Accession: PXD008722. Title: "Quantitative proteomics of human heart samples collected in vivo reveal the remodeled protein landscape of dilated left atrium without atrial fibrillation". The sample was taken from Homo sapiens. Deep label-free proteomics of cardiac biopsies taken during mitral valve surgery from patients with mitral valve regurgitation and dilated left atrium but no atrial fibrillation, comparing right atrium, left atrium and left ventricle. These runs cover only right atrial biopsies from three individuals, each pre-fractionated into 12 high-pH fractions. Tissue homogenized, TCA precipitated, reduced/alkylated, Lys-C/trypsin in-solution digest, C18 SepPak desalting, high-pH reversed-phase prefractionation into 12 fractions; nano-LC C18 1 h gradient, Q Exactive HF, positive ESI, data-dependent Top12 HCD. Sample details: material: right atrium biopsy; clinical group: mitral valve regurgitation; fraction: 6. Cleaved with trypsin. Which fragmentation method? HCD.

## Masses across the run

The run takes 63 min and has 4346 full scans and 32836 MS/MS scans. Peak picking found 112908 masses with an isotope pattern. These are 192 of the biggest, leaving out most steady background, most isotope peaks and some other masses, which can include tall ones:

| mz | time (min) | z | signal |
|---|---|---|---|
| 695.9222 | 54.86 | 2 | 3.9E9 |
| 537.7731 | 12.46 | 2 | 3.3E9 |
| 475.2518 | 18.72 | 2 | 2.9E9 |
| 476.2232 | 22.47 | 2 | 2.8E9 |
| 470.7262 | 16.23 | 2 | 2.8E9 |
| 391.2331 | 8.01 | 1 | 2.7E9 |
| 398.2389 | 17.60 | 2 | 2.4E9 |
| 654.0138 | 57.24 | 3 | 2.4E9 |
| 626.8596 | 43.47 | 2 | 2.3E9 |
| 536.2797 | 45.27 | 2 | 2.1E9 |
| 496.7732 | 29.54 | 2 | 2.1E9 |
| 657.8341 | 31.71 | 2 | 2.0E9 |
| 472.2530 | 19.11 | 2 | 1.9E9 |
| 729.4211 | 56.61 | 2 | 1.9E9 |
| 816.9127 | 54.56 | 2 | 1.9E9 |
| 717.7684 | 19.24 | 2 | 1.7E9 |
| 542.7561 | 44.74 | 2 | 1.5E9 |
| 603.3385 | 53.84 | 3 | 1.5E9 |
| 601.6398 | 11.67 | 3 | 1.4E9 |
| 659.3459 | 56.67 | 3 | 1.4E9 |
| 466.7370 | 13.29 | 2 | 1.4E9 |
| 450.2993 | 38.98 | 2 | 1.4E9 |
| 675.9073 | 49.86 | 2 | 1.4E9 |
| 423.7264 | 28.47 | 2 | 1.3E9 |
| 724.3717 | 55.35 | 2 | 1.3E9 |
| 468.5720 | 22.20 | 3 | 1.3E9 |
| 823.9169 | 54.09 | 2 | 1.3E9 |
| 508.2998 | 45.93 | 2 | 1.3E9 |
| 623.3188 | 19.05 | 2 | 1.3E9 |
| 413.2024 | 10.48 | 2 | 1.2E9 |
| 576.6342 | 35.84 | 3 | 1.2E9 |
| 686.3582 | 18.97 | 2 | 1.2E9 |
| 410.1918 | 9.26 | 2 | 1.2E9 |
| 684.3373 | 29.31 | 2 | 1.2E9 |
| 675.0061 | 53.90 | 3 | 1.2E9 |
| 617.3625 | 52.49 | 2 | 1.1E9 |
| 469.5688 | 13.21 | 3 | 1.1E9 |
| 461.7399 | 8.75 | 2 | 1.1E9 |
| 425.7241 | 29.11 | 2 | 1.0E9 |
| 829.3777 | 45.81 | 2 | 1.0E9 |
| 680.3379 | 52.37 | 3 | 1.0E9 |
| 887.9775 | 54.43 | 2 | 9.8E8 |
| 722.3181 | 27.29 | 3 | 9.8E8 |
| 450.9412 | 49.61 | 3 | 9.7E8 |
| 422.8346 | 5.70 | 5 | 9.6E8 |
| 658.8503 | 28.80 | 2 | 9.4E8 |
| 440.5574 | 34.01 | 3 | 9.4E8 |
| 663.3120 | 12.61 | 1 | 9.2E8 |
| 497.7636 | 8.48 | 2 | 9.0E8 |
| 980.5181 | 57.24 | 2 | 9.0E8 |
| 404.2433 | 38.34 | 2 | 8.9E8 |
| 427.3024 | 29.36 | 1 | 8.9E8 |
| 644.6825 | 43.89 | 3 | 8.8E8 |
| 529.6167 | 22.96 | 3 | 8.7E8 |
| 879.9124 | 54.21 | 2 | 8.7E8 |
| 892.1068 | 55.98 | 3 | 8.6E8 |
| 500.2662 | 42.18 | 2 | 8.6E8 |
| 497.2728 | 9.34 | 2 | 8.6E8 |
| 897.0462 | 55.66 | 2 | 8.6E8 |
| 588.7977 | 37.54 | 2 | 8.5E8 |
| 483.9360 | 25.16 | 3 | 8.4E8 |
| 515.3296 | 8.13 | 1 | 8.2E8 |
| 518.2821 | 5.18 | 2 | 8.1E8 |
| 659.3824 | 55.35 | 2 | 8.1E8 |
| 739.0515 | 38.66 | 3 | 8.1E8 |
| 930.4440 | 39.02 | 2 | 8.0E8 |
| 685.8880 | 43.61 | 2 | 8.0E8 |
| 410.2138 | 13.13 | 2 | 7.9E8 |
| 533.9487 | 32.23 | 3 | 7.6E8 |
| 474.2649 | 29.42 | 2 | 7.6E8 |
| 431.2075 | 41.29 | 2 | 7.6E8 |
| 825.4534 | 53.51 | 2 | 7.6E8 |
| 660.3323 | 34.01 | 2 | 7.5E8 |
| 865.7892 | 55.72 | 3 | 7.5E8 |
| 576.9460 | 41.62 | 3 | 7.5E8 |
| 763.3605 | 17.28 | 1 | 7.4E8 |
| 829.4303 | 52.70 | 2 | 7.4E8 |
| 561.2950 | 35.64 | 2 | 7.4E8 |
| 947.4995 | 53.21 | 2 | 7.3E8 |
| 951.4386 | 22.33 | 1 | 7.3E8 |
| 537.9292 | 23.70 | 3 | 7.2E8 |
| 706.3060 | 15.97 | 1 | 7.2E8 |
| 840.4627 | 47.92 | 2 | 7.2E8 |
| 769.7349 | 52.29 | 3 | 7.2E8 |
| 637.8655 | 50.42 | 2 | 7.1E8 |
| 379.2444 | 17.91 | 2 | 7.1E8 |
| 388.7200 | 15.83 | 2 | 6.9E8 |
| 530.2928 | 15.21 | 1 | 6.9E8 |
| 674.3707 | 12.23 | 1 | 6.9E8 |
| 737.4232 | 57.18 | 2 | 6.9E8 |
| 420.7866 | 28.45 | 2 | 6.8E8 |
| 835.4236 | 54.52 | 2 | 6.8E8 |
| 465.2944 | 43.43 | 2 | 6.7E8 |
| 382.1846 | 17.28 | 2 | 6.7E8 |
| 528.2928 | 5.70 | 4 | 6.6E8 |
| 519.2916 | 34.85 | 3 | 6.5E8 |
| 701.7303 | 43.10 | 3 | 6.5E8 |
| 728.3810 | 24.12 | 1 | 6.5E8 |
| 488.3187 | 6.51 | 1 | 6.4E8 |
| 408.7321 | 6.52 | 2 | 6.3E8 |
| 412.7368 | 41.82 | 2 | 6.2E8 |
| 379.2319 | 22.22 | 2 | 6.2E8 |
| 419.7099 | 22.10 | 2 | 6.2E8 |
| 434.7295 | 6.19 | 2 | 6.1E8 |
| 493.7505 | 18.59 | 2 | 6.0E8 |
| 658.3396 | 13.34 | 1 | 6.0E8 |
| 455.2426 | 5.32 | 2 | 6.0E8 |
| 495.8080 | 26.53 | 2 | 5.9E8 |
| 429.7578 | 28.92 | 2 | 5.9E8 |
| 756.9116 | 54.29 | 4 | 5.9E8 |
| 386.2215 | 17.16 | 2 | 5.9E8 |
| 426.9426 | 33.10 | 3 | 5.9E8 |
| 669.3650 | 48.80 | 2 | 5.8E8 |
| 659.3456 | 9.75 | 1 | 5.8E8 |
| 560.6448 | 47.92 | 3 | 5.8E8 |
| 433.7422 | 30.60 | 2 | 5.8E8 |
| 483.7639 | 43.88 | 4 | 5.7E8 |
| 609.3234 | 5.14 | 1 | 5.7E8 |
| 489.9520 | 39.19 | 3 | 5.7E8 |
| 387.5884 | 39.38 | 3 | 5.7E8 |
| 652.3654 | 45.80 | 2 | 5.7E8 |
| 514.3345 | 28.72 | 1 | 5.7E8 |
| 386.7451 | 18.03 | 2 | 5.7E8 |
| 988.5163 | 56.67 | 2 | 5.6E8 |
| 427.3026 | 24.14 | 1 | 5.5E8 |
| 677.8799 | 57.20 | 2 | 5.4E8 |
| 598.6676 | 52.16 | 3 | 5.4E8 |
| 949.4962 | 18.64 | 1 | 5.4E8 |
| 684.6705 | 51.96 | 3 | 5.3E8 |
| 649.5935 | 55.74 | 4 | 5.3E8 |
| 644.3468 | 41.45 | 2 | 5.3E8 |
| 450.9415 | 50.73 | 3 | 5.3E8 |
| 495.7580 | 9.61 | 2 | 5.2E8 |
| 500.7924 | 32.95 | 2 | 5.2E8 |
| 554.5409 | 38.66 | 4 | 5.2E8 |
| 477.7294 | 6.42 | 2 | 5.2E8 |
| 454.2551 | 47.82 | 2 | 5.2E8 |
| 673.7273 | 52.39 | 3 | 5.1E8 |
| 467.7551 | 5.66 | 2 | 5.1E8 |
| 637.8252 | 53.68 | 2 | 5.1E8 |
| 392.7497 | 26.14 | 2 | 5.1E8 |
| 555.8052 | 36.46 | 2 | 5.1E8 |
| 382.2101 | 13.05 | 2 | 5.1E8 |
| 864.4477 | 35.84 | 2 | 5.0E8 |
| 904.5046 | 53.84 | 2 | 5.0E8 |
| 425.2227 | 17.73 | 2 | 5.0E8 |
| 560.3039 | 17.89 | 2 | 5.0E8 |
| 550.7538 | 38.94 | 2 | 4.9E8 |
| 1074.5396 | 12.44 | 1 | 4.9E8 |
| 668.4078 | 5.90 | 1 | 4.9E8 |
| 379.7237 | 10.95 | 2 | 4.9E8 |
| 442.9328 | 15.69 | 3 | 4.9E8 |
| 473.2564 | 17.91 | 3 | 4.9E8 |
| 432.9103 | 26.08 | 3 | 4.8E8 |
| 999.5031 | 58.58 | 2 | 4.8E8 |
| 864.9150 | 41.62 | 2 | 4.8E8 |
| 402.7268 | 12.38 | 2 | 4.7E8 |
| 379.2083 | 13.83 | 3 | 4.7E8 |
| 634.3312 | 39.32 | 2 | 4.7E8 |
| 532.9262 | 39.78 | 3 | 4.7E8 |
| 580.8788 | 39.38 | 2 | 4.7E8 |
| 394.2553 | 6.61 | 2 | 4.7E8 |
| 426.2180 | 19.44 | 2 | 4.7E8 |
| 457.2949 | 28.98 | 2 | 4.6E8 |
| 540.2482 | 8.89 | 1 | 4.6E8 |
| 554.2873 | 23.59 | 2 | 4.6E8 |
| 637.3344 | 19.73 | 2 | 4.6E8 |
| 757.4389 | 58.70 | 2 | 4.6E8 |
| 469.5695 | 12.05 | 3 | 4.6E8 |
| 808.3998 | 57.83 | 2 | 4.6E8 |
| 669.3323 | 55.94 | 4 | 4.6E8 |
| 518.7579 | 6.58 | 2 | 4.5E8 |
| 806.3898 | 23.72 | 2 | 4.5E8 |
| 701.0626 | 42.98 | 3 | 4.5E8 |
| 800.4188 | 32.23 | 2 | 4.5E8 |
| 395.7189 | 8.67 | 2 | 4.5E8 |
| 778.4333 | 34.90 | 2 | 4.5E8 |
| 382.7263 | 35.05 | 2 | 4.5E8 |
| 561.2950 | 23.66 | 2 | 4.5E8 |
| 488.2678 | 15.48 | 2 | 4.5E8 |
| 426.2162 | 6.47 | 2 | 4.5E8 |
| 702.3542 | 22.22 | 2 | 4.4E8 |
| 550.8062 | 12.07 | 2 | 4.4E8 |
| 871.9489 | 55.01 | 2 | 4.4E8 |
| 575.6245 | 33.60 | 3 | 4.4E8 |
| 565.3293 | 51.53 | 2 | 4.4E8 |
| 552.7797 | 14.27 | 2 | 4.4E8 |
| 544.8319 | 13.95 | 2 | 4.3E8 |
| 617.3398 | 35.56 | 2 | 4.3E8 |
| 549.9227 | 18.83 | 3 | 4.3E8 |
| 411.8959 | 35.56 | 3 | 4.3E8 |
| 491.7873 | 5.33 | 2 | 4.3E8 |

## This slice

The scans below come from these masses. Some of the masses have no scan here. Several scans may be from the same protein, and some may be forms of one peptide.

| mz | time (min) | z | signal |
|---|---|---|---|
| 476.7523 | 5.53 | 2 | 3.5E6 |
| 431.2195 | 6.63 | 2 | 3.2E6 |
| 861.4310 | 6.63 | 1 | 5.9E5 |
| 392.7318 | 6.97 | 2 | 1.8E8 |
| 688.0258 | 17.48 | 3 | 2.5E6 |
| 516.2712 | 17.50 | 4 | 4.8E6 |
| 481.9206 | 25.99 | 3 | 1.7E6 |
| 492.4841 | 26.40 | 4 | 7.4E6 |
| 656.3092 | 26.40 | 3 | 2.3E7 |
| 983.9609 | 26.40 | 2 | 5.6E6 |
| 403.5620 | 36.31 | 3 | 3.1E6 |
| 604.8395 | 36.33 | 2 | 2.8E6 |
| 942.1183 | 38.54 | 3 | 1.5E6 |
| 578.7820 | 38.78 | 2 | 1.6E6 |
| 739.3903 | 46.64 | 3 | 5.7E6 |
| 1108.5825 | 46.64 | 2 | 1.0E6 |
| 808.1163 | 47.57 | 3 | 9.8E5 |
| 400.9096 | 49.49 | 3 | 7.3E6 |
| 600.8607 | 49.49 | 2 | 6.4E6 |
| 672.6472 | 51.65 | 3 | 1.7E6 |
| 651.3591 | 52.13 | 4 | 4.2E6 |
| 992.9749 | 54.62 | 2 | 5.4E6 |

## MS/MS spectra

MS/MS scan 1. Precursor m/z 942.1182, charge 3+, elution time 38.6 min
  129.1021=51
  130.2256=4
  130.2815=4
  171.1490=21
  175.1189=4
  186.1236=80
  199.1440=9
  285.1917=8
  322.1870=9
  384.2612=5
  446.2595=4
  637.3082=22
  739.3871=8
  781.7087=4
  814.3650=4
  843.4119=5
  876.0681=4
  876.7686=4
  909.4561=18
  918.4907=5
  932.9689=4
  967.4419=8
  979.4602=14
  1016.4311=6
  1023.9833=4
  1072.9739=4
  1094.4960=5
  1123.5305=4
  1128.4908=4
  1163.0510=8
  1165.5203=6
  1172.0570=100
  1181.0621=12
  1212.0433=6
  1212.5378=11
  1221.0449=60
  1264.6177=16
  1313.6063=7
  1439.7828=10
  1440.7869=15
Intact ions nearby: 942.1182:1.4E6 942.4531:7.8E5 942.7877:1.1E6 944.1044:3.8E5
Likeliest peptide: VVGKPAQLGTQRS(+79.97)QEADVQDWEFR
Match probability: 0.70
Other possibilities: VVGKPAQLGT(+79.97)QRSQEADVQDWEFR (prob. 0.10)
Source protein: 182 kDa tankyrase-1-binding protein (TNKS1BP1, Q9C0C2), if the peptide is right
Identified fragments for the first candidate: 171.1490 -> a2 | 175.1189 -> y1 | 186.1236 -> int GK | 199.1440 -> b2 | 285.1917 -> int VGK | 322.1870 -> y2 | 384.2612 -> b4 | 637.3082 -> y4 | 876.0681 -> y22+++ | 909.4561 -> precursor-H3PO4+++ | 967.4419 -> y16-H3PO4++ | 979.4602 -> y7 | 1016.4311 -> y16++ | 1023.9833 -> y17-H3PO4++ | 1072.9739 -> y17++ | 1094.4960 -> y8 | 1123.5305 -> y19-H3PO4++ | 1128.4908 -> y18-NH3++ | 1165.5203 -> y9 | 1172.0570 -> y20-H3PO4++ | 1212.0433 -> y20-H2O++ | 1212.5378 -> y20-NH3++ | 1221.0449 -> y20++ | 1264.6177 -> y22-H3PO4++ | 1313.6063 -> y22++

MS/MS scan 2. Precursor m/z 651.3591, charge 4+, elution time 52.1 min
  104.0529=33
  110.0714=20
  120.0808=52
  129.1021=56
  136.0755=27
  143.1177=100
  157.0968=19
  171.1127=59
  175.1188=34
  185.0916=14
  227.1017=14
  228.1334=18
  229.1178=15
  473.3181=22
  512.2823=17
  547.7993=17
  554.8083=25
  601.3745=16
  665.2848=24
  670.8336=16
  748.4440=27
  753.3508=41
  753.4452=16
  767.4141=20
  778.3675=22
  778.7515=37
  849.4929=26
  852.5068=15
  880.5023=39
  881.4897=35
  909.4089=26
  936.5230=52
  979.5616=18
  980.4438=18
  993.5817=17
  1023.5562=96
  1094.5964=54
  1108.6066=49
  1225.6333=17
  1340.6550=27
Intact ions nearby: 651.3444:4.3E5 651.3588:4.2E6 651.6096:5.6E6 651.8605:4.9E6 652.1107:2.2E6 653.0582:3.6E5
Likeliest peptide: GLVGAVARPTGGIIDMASSTFQGIKR
Match probability: 0.90
Source protein: Intermembrane lipid transfer protein VPS13A (VPS13A, Q96RL7)
Identified fragments: 104.0529 -> imm M | 120.0808 -> imm F | 129.1021 -> int VG-CO | 143.1177 -> a2 | 157.0968 -> int VG | 171.1127 -> b2 | 175.1188 -> y1 | 228.1334 -> int VGA | 229.1178 -> int ID | 473.3181 -> y4 | 512.2823 -> y9++ | 547.7993 -> y10++ | 601.3745 -> y5 | 670.8336 -> y12++ | 748.4440 -> y6 | 849.4929 -> y7 | 936.5230 -> y8 | 979.5616 -> b11 | 1023.5562 -> y9 | 1094.5964 -> y10 | 1225.6333 -> y11 | 1340.6550 -> y12

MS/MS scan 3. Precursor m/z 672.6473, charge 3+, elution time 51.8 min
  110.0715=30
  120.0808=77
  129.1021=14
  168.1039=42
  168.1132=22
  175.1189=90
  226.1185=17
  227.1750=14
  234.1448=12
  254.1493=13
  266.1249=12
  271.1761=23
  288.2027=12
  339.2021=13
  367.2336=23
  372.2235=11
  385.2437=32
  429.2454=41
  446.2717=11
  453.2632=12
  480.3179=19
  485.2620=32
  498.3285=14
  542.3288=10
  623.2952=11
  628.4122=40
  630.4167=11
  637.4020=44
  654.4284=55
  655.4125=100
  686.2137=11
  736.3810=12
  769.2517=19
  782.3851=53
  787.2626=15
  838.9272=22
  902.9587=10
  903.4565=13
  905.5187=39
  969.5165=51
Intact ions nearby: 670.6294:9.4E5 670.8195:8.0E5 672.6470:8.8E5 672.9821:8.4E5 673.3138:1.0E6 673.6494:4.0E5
Likeliest peptide: MM(+31.99)DFETFLPM(+15.99)LQHISK
Match probability: 0.20
Other possibilities: M(+31.99)MDFETFLPM(+15.99)LQHISK (prob. 0.15)
Source protein: Myosin light chain 3 (MYL3, P08590), if the peptide is right
Identified fragments for the first candidate: 110.0715 -> imm H | 120.0808 -> imm F | 129.1021 -> y1-H2O | 234.1448 -> y2 | 453.2632 -> y8-CH4SO++ | 485.2620 -> y8++ | 623.2952 -> int PM(+15.99)LQH | 686.2137 -> b5 | 736.3810 -> int PM(+15.99)LQHI | 769.2517 -> b6-H2O | 787.2626 -> b6 | 905.5187 -> y8-CH4SO | 969.5165 -> y8

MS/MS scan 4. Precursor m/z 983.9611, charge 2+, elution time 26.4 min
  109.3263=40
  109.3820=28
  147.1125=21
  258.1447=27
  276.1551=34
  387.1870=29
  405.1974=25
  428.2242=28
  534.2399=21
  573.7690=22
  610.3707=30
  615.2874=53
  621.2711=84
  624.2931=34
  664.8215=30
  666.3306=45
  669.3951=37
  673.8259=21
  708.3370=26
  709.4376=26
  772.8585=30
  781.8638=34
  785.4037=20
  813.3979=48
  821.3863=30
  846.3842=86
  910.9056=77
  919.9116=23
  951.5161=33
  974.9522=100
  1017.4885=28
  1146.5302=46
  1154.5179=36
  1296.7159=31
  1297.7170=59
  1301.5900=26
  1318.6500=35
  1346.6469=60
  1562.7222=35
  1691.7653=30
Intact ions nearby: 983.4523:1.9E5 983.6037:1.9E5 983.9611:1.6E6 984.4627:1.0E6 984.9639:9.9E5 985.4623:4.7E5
Likeliest peptide: RAAETHFGFETVSEEEK
Match probability: 0.99
Source protein: 2-methoxy-6-polyprenyl-1,4-benzoquinol methylase, mitochondrial (COQ5, Q5HYK3)
Identified fragments: 147.1125 -> y1 | 258.1447 -> y2-H2O | 276.1551 -> y2 | 387.1870 -> y3-H2O | 405.1974 -> y3 | 428.2242 -> b4 | 534.2399 -> y4 | 573.7690 -> b10++ | 615.2874 -> b11-H2O++ | 621.2711 -> y5 | 624.2931 -> b11++ | 664.8215 -> b12-H2O++ | 666.3306 -> b6 | 673.8259 -> b12++ | 708.3370 -> b13-H2O++ | 772.8585 -> b14-H2O++ | 781.8638 -> b14++ | 785.4037 -> a7 | 813.3979 -> b7 | 821.3863 -> y7 | 846.3842 -> b15++ | 910.9056 -> b16++ | 974.9522 -> precursor-H2O++ | 1017.4885 -> b9 | 1146.5302 -> b10 | 1154.5179 -> y10 | 1301.5900 -> y11 | 1318.6500 -> a12 | 1346.6469 -> b12 | 1562.7222 -> b14 | 1691.7653 -> b15

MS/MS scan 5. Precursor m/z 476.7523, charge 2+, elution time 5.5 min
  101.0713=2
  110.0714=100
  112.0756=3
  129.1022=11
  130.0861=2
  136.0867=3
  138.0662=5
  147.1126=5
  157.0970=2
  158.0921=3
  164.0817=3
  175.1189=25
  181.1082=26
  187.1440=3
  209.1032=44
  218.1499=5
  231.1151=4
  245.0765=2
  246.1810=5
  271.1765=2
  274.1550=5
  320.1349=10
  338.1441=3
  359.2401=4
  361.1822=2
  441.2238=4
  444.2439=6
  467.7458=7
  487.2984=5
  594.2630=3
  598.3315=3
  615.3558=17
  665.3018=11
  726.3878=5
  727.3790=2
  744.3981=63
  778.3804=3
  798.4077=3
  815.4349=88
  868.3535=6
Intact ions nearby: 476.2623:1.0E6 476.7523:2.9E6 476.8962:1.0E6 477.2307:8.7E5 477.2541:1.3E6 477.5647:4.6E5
Likeliest peptide: HAEQQALR
Match probability: 0.99
Source protein: Histone-arginine methyltransferase CARM1 (CARM1, Q86X55)
Identified fragments: 101.0713 -> imm Q | 110.0714 -> imm H | 158.0921 -> y1-NH3 | 175.1189 -> y1 | 181.1082 -> a2 | 209.1032 -> b2 | 271.1765 -> y2-NH3 | 320.1349 -> b3-H2O | 338.1441 -> b3 | 359.2401 -> y3 | 467.7458 -> precursor-H2O++ | 487.2984 -> y4 | 594.2630 -> b5 | 598.3315 -> y5-NH3 | 615.3558 -> y5 | 665.3018 -> b6 | 726.3878 -> y6-H2O | 727.3790 -> y6-NH3 | 744.3981 -> y6 | 778.3804 -> b7 | 798.4077 -> y7-NH3 | 815.4349 -> y7

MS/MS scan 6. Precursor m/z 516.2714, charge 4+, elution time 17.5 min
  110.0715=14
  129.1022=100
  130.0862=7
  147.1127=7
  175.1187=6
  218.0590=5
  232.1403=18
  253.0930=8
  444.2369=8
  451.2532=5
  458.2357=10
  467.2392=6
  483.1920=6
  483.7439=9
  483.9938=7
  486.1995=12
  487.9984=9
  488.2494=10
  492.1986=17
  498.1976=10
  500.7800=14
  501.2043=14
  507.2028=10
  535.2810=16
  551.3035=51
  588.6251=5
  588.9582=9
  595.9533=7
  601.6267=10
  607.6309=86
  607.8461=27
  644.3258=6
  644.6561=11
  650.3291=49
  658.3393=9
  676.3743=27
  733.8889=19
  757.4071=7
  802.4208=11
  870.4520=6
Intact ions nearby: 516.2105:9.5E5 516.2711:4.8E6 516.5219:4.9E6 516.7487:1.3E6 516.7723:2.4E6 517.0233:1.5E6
Likeliest peptide: IKGC(+57.02)HDHLTLSVSRPEGR
Match probability: 0.99
Source protein: PDZ and LIM domain protein 4 (PDLIM4, P50479)
Identified fragments: 110.0715 -> imm H | 175.1187 -> y1 | 218.0590 -> int GC(+57.02) | 232.1403 -> y2 | 253.0930 -> int HD | 444.2369 -> y8++ | 451.2532 -> y12+++ | 458.2357 -> y4 | 487.9984 -> y17++++ | 488.2494 -> y17++++ iso1 | 500.7800 -> y9++ | 535.2810 -> y14+++ | 551.3035 -> y10++ | 588.6251 -> y15+++ | 588.9582 -> y15+++ iso1 | 607.6309 -> y16+++ | 607.8461 -> y11++ | 650.3291 -> y17+++ | 676.3743 -> y12++ | 733.8889 -> y13++ | 802.4208 -> y14++

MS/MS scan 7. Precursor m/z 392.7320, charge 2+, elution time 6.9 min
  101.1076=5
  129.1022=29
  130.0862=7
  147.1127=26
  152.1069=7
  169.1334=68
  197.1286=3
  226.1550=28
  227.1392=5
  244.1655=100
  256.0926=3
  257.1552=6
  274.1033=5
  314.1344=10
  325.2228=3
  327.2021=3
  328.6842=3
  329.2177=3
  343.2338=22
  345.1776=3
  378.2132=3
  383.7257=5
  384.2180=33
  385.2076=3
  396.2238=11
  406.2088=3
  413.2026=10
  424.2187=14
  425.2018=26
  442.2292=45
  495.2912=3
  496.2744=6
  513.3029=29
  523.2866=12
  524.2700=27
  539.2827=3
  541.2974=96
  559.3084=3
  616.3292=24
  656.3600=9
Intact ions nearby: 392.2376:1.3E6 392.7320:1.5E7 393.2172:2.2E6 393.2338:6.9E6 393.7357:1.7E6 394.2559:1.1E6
Likeliest peptide: KLSPDPK
Match probability: 0.55
Other possibilities: KLSDPPK (prob. 0.10)
Identified fragments for the first candidate: 101.1076 -> a1 | 129.1022 -> y1-H2O | 130.0862 -> y1-NH3 | 147.1127 -> y1 | 226.1550 -> y2-H2O | 227.1392 -> y2-NH3 | 244.1655 -> y2 | 328.6842 -> y6++ | 329.2177 -> b3 | 383.7257 -> precursor-H2O++ | 384.2180 -> precursor-NH3++ | 413.2026 -> int LSPD | 513.3029 -> a5 | 523.2866 -> b5-H2O | 524.2700 -> b5-NH3 | 541.2974 -> b5 | 656.3600 -> y6

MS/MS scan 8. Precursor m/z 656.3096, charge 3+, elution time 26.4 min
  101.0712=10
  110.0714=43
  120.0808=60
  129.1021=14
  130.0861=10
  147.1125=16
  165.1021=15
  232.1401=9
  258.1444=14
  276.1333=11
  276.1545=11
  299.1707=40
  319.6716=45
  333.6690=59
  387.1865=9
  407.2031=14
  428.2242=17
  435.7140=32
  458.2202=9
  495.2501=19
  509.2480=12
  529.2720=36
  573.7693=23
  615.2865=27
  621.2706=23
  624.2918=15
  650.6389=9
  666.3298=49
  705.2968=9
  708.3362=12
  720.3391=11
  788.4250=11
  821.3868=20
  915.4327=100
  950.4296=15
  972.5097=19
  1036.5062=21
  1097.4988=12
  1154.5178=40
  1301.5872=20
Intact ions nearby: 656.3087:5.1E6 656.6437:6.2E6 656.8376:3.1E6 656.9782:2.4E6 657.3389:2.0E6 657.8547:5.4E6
Same neutral mass as scan 4, at another charge and at about the same time. The peaks in common include that scan's b10++, b11++, y1, y2, y5, y7, y10 and y11.
Likeliest peptide: RAAETHFGFETVSEEEK
Match probability: 0.99
Source protein: 2-methoxy-6-polyprenyl-1,4-benzoquinol methylase, mitochondrial (COQ5, Q5HYK3)
Identified fragments: 110.0714 -> imm H | 120.0808 -> imm F | 129.1021 -> y1-H2O | 130.0861 -> y1-NH3 | 147.1125 -> y1 | 258.1444 -> y2-H2O | 276.1545 -> y2 | 333.6690 -> b6++ | 387.1865 -> y3-H2O | 407.2031 -> b7++ | 428.2242 -> b4 | 435.7140 -> b8++ | 509.2480 -> b9++ | 529.2720 -> b5 | 573.7693 -> b10++ | 615.2865 -> b11-H2O++ | 621.2706 -> y5 | 624.2918 -> b11++ | 650.6389 -> precursor-NH3+++ | 666.3298 -> b6 | 708.3362 -> b13-H2O++ | 720.3391 -> y6 | 821.3868 -> y7 | 950.4296 -> y8 | 1097.4988 -> y9 | 1154.5178 -> y10 | 1301.5872 -> y11

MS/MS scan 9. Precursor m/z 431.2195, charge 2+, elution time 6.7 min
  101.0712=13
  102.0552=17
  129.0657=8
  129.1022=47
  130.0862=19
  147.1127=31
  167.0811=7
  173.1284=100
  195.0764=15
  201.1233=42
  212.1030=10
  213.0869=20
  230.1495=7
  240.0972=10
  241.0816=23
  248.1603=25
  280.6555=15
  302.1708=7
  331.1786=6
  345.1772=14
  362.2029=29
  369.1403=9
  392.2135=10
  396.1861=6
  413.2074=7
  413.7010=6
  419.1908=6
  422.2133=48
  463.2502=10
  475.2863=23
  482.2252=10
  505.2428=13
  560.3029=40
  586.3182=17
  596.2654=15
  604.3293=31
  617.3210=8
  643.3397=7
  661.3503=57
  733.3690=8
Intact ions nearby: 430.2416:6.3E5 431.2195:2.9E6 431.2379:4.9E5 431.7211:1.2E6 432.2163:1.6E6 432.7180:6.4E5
Likeliest peptide: QEELNTK
Match probability: 0.99
Source protein: Myosin light chain 3 (MYL3, P08590)
Identified fragments: 101.0712 -> a1 | 102.0552 -> imm E | 129.1022 -> y1-H2O | 130.0862 -> y1-NH3 | 147.1127 -> y1 | 230.1495 -> y2-H2O | 240.0972 -> b2-H2O | 241.0816 -> b2-NH3 | 248.1603 -> y2 | 345.1772 -> y3-NH3 | 362.2029 -> y3 | 369.1403 -> b3-H2O | 422.2133 -> precursor-H2O++ | 475.2863 -> y4 | 482.2252 -> b4-H2O | 586.3182 -> y5-H2O | 596.2654 -> b5-H2O | 604.3293 -> y5 | 733.3690 -> y6

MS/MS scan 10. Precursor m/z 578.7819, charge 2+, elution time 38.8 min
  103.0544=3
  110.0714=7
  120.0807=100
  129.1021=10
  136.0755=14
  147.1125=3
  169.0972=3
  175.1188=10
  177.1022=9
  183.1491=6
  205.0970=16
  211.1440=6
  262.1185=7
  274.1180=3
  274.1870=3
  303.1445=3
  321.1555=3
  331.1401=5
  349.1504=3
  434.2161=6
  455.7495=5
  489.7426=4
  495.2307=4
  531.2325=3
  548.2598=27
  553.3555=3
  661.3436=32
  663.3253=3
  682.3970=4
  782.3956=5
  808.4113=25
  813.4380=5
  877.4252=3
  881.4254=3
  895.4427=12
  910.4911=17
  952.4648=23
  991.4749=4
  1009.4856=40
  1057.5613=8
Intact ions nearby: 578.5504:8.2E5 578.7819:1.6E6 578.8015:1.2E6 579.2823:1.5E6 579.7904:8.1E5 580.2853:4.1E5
Likeliest peptide: FGGSFLNC(+57.02)VR
Match probability: 0.99
Source protein: Queuosine 5'-phosphate N-glycosylase/hydrolase (QNG1, Q5T6V5)
Identified fragments: 120.0807 -> imm F | 175.1188 -> y1 | 177.1022 -> a2 | 205.0970 -> b2 | 262.1185 -> b3 | 274.1870 -> y2 | 321.1555 -> a4 | 331.1401 -> b4-H2O | 349.1504 -> b4 | 434.2161 -> y3 | 531.2325 -> y4-NH3 | 548.2598 -> y4 | 661.3436 -> y5 | 808.4113 -> y6 | 877.4252 -> y7-H2O | 895.4427 -> y7 | 952.4648 -> y8 | 991.4749 -> y9-H2O | 1009.4856 -> y9

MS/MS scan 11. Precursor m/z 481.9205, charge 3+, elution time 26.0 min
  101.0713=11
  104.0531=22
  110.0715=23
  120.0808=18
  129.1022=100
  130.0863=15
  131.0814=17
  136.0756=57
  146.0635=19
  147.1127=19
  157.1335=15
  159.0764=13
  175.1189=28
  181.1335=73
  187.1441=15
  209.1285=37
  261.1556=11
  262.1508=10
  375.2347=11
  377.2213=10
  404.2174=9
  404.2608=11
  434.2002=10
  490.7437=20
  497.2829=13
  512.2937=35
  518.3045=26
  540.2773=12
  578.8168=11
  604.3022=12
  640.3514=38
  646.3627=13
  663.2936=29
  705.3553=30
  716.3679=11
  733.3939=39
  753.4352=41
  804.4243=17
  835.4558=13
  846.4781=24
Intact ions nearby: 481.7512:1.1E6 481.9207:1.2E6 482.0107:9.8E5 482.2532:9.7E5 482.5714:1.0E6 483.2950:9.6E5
Likeliest peptide: YKYFTHVMINK
Match probability: 0.60
Source protein: Intermembrane lipid transfer protein VPS13A (VPS13A, Q96RL7), if the peptide is right
Identified fragments: 104.0531 -> imm M | 110.0715 -> imm H | 120.0808 -> imm F | 129.1022 -> y1-H2O | 130.0863 -> y1-NH3 | 131.0814 -> y2++ | 136.0756 -> imm Y | 147.1127 -> y1 | 261.1556 -> y2

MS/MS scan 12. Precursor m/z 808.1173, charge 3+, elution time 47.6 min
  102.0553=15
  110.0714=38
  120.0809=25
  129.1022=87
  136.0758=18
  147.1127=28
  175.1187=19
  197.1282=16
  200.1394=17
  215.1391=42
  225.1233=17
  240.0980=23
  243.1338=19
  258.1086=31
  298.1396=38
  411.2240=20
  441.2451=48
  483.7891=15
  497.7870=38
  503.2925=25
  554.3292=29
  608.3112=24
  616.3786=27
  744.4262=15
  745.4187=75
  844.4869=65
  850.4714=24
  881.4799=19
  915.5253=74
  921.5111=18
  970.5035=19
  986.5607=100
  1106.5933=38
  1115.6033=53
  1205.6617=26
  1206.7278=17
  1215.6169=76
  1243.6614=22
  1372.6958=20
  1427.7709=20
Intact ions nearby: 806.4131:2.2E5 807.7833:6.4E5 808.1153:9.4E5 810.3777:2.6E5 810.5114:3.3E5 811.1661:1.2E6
Likeliest peptide: KLSVSTQHILVPMHFNLELSK isolated at M+1
Match probability: 0.90
Source protein: Intermembrane lipid transfer protein VPS13A (VPS13A, Q96RL7)
Identified fragments: 102.0553 -> imm E | 110.0714 -> imm H | 120.0809 -> imm F | 129.1022 -> y1-H2O | 147.1127 -> y1 | 441.2451 -> b8++ | 497.7870 -> b9++ | 554.3292 -> b10++ | 608.3112 -> y10++ | 744.4262 -> b7 | 850.4714 -> y7 | 881.4799 -> b8 | 970.5035 -> y8-NH3 | 1206.7278 -> b11 | 1215.6169 -> y10 | 1427.7709 -> y12

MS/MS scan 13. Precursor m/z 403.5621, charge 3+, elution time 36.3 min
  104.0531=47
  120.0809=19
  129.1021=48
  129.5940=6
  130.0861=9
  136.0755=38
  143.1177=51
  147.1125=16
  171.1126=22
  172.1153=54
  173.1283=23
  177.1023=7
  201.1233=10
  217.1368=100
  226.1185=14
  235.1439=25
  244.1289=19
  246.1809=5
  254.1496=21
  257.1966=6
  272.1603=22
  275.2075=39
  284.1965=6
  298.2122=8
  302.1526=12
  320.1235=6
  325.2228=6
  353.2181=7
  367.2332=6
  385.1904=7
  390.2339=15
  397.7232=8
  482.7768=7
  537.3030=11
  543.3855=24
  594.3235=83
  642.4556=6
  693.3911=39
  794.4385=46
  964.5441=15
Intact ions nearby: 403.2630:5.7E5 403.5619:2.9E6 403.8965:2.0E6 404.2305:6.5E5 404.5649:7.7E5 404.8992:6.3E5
Likeliest peptide: MIGLTVGFDKK
Match probability: 0.99
Source protein: Intermembrane lipid transfer protein VPS13A (VPS13A, Q96RL7)
Identified fragments: 104.0531 -> imm M | 120.0809 -> imm F | 129.1021 -> y1-H2O | 129.5940 -> y2-NH3++ | 130.0861 -> y1-NH3 | 143.1177 -> int IG-CO | 147.1125 -> y1 | 171.1126 -> int IG | 173.1283 -> int TV-CO | 201.1233 -> int TV | 217.1368 -> a2 | 244.1289 -> int DK | 254.1496 -> int GLT-H2O | 257.1966 -> y2-H2O | 272.1603 -> int GLT | 275.2075 -> y2 | 284.1965 -> int IGL | 302.1526 -> b3 | 320.1235 -> int GFD | 390.2339 -> y3 | 397.7232 -> y7++ | 482.7768 -> y9++ | 537.3030 -> y4 | 594.3235 -> y5 | 693.3911 -> y6 | 794.4385 -> y7 | 964.5441 -> y9

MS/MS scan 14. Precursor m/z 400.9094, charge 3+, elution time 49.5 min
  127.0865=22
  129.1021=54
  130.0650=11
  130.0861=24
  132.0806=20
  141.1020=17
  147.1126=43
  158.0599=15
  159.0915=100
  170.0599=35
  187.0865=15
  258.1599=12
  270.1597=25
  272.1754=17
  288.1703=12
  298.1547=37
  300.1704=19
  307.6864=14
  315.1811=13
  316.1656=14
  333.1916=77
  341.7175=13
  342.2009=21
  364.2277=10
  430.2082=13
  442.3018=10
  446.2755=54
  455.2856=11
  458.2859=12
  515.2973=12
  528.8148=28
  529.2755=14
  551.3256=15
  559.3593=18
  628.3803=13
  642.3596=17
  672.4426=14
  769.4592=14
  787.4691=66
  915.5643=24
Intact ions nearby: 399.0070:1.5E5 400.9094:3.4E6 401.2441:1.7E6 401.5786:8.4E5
Likeliest peptide: VWKDLLLWK
Match probability: 0.99
Source protein: 2-methoxy-6-polyprenyl-1,4-benzoquinol methylase, mitochondrial (COQ5, Q5HYK3)
Identified fragments: 129.1021 -> y1-H2O | 130.0861 -> y1-NH3 | 147.1126 -> y1 | 159.0915 -> imm W | 258.1599 -> a2 | 272.1754 -> int LW-CO | 300.1704 -> int LW | 315.1811 -> y2-H2O | 316.1656 -> y2-NH3 | 333.1916 -> y2 | 342.2009 -> int DLL | 430.2082 -> int WKD | 446.2755 -> y3 | 455.2856 -> int DLLL | 458.2859 -> y7++ | 529.2755 -> b4 | 551.3256 -> y8++ | 559.3593 -> y4 | 642.3596 -> b5 | 672.4426 -> y5 | 769.4592 -> y6-H2O | 787.4691 -> y6 | 915.5643 -> y7

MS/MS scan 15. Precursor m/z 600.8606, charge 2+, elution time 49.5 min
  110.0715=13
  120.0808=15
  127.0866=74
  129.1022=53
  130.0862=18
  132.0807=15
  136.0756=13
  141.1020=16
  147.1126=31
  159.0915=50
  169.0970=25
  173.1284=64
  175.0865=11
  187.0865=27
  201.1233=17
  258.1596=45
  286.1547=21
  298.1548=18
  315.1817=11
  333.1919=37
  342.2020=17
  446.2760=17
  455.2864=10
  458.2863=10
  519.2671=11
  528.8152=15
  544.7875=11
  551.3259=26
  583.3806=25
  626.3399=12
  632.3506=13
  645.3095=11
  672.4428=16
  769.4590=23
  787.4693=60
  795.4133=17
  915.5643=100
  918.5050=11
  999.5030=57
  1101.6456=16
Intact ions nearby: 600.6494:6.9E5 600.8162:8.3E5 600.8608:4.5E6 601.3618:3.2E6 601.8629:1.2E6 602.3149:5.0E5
The same neutral mass as scan 14, in a different charge state and at about the same time. The peaks in common include scan 14's y1, y2, y3, y5, y6, y7, y7++ and y8++.
Likeliest peptide: VWKDLLLWK
Match probability: 0.99
Source protein: 2-methoxy-6-polyprenyl-1,4-benzoquinol methylase, mitochondrial (COQ5, Q5HYK3)
Identified fragments: 129.1022 -> y1-H2O | 130.0862 -> y1-NH3 | 147.1126 -> y1 | 159.0915 -> imm W | 258.1596 -> a2 | 286.1547 -> b2 | 315.1817 -> y2-H2O | 333.1919 -> y2 | 342.2020 -> int DLL | 446.2760 -> y3 | 455.2864 -> int DLLL | 458.2863 -> y7++ | 551.3259 -> y8++ | 672.4428 -> y5 | 769.4590 -> y6-H2O | 787.4693 -> y6 | 915.5643 -> y7 | 1101.6456 -> y8

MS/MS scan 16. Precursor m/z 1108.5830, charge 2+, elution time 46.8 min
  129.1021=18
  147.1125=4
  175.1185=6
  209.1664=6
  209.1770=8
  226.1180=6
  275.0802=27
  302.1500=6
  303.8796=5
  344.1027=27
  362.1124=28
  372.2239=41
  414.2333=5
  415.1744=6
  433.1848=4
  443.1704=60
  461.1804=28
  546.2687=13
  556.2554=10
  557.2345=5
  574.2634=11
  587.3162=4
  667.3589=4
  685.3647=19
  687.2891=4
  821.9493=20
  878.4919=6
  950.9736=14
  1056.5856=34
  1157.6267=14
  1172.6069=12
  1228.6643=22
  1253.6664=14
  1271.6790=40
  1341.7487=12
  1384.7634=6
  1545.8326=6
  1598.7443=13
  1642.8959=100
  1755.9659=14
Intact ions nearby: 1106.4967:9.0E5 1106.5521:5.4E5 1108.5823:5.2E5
Likeliest peptide: C(+57.02)NSVLPGFIATPMTQKVPQK
Match probability: 0.99
Source protein: (3R)-3-hydroxyacyl-CoA dehydrogenase (HSD17B8, Q92506)
Identified fragments: 129.1021 -> y1-H2O | 147.1125 -> y1 | 226.1180 -> int PQ | 275.0802 -> b2 | 302.1500 -> int PGF | 344.1027 -> b3-H2O | 362.1124 -> b3 | 372.2239 -> y3 | 414.2333 -> int NSVL | 433.1848 -> a4 | 443.1704 -> b4-H2O | 461.1804 -> b4 | 546.2687 -> a5 | 556.2554 -> b5-H2O | 557.2345 -> b5-NH3 | 574.2634 -> b5 | 587.3162 -> int PGFIAT | 685.3647 -> int PMTQKV | 821.9493 -> y15++ | 878.4919 -> y16++ | 1056.5856 -> y9 | 1157.6267 -> y10 | 1228.6643 -> y11 | 1341.7487 -> y12 | 1545.8326 -> y14 | 1642.8959 -> y15 | 1755.9659 -> y16

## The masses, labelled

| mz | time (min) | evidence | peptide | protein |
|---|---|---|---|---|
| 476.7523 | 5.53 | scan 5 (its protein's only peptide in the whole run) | HAEQQALR | CARM1 (rests on one peptide) |
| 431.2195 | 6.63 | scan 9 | QEELNTK | MYL3 |
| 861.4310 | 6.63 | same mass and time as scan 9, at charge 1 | QEELNTK | MYL3 |
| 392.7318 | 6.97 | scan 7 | KLSPDPK (uncertain) | - |
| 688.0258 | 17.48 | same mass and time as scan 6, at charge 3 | IKGC(+57.02)HDHLTLSVSRPEGR | PDLIM4 |
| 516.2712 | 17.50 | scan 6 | IKGC(+57.02)HDHLTLSVSRPEGR | PDLIM4 |
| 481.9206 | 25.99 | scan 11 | YKYFTHVMINK (uncertain) | VPS13A, if the peptide is right |
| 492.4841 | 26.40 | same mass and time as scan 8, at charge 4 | RAAETHFGFETVSEEEK | COQ5 |
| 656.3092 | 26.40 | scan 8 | RAAETHFGFETVSEEEK | COQ5 |
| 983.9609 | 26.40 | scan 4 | RAAETHFGFETVSEEEK | COQ5 |
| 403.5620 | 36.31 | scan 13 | MIGLTVGFDKK | VPS13A |
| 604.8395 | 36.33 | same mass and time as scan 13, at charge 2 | MIGLTVGFDKK | VPS13A |
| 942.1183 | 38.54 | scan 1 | VVGKPAQLGTQRS(+79.97)QEADVQDWEFR (uncertain) | TNKS1BP1, if the peptide is right |
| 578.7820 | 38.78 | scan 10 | FGGSFLNC(+57.02)VR | QNG1 |
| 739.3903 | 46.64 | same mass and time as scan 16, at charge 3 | C(+57.02)NSVLPGFIATPMTQKVPQK | HSD17B8 |
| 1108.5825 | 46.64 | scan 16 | C(+57.02)NSVLPGFIATPMTQKVPQK | HSD17B8 |
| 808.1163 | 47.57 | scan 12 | KLSVSTQHILVPMHFNLELSK isolated at M+1 | VPS13A |
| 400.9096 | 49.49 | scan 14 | VWKDLLLWK | COQ5 |
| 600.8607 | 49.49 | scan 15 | VWKDLLLWK | COQ5 |
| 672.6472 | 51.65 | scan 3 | MM(+31.99)DFETFLPM(+15.99)LQHISK (only a guess) | MYL3, if the peptide is right |
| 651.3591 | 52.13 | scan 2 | GLVGAVARPTGGIIDMASSTFQGIKR | VPS13A |
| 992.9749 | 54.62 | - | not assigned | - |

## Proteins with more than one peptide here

- Scans 2, 12 and 13: 3 peptides of Intermembrane lipid transfer protein VPS13A (VPS13A, Q96RL7). These scans cover residues 732-752, 1472-1482 and 3001-3026 of its 3174 residues. Scan 11 may belong here too.
- Scans 4, 8, 14 and 15: 2 peptides of 2-methoxy-6-polyprenyl-1,4-benzoquinol methylase, mitochondrial (COQ5, Q5HYK3). These scans cover residues 48-64 and 93-101 of its 327 residues.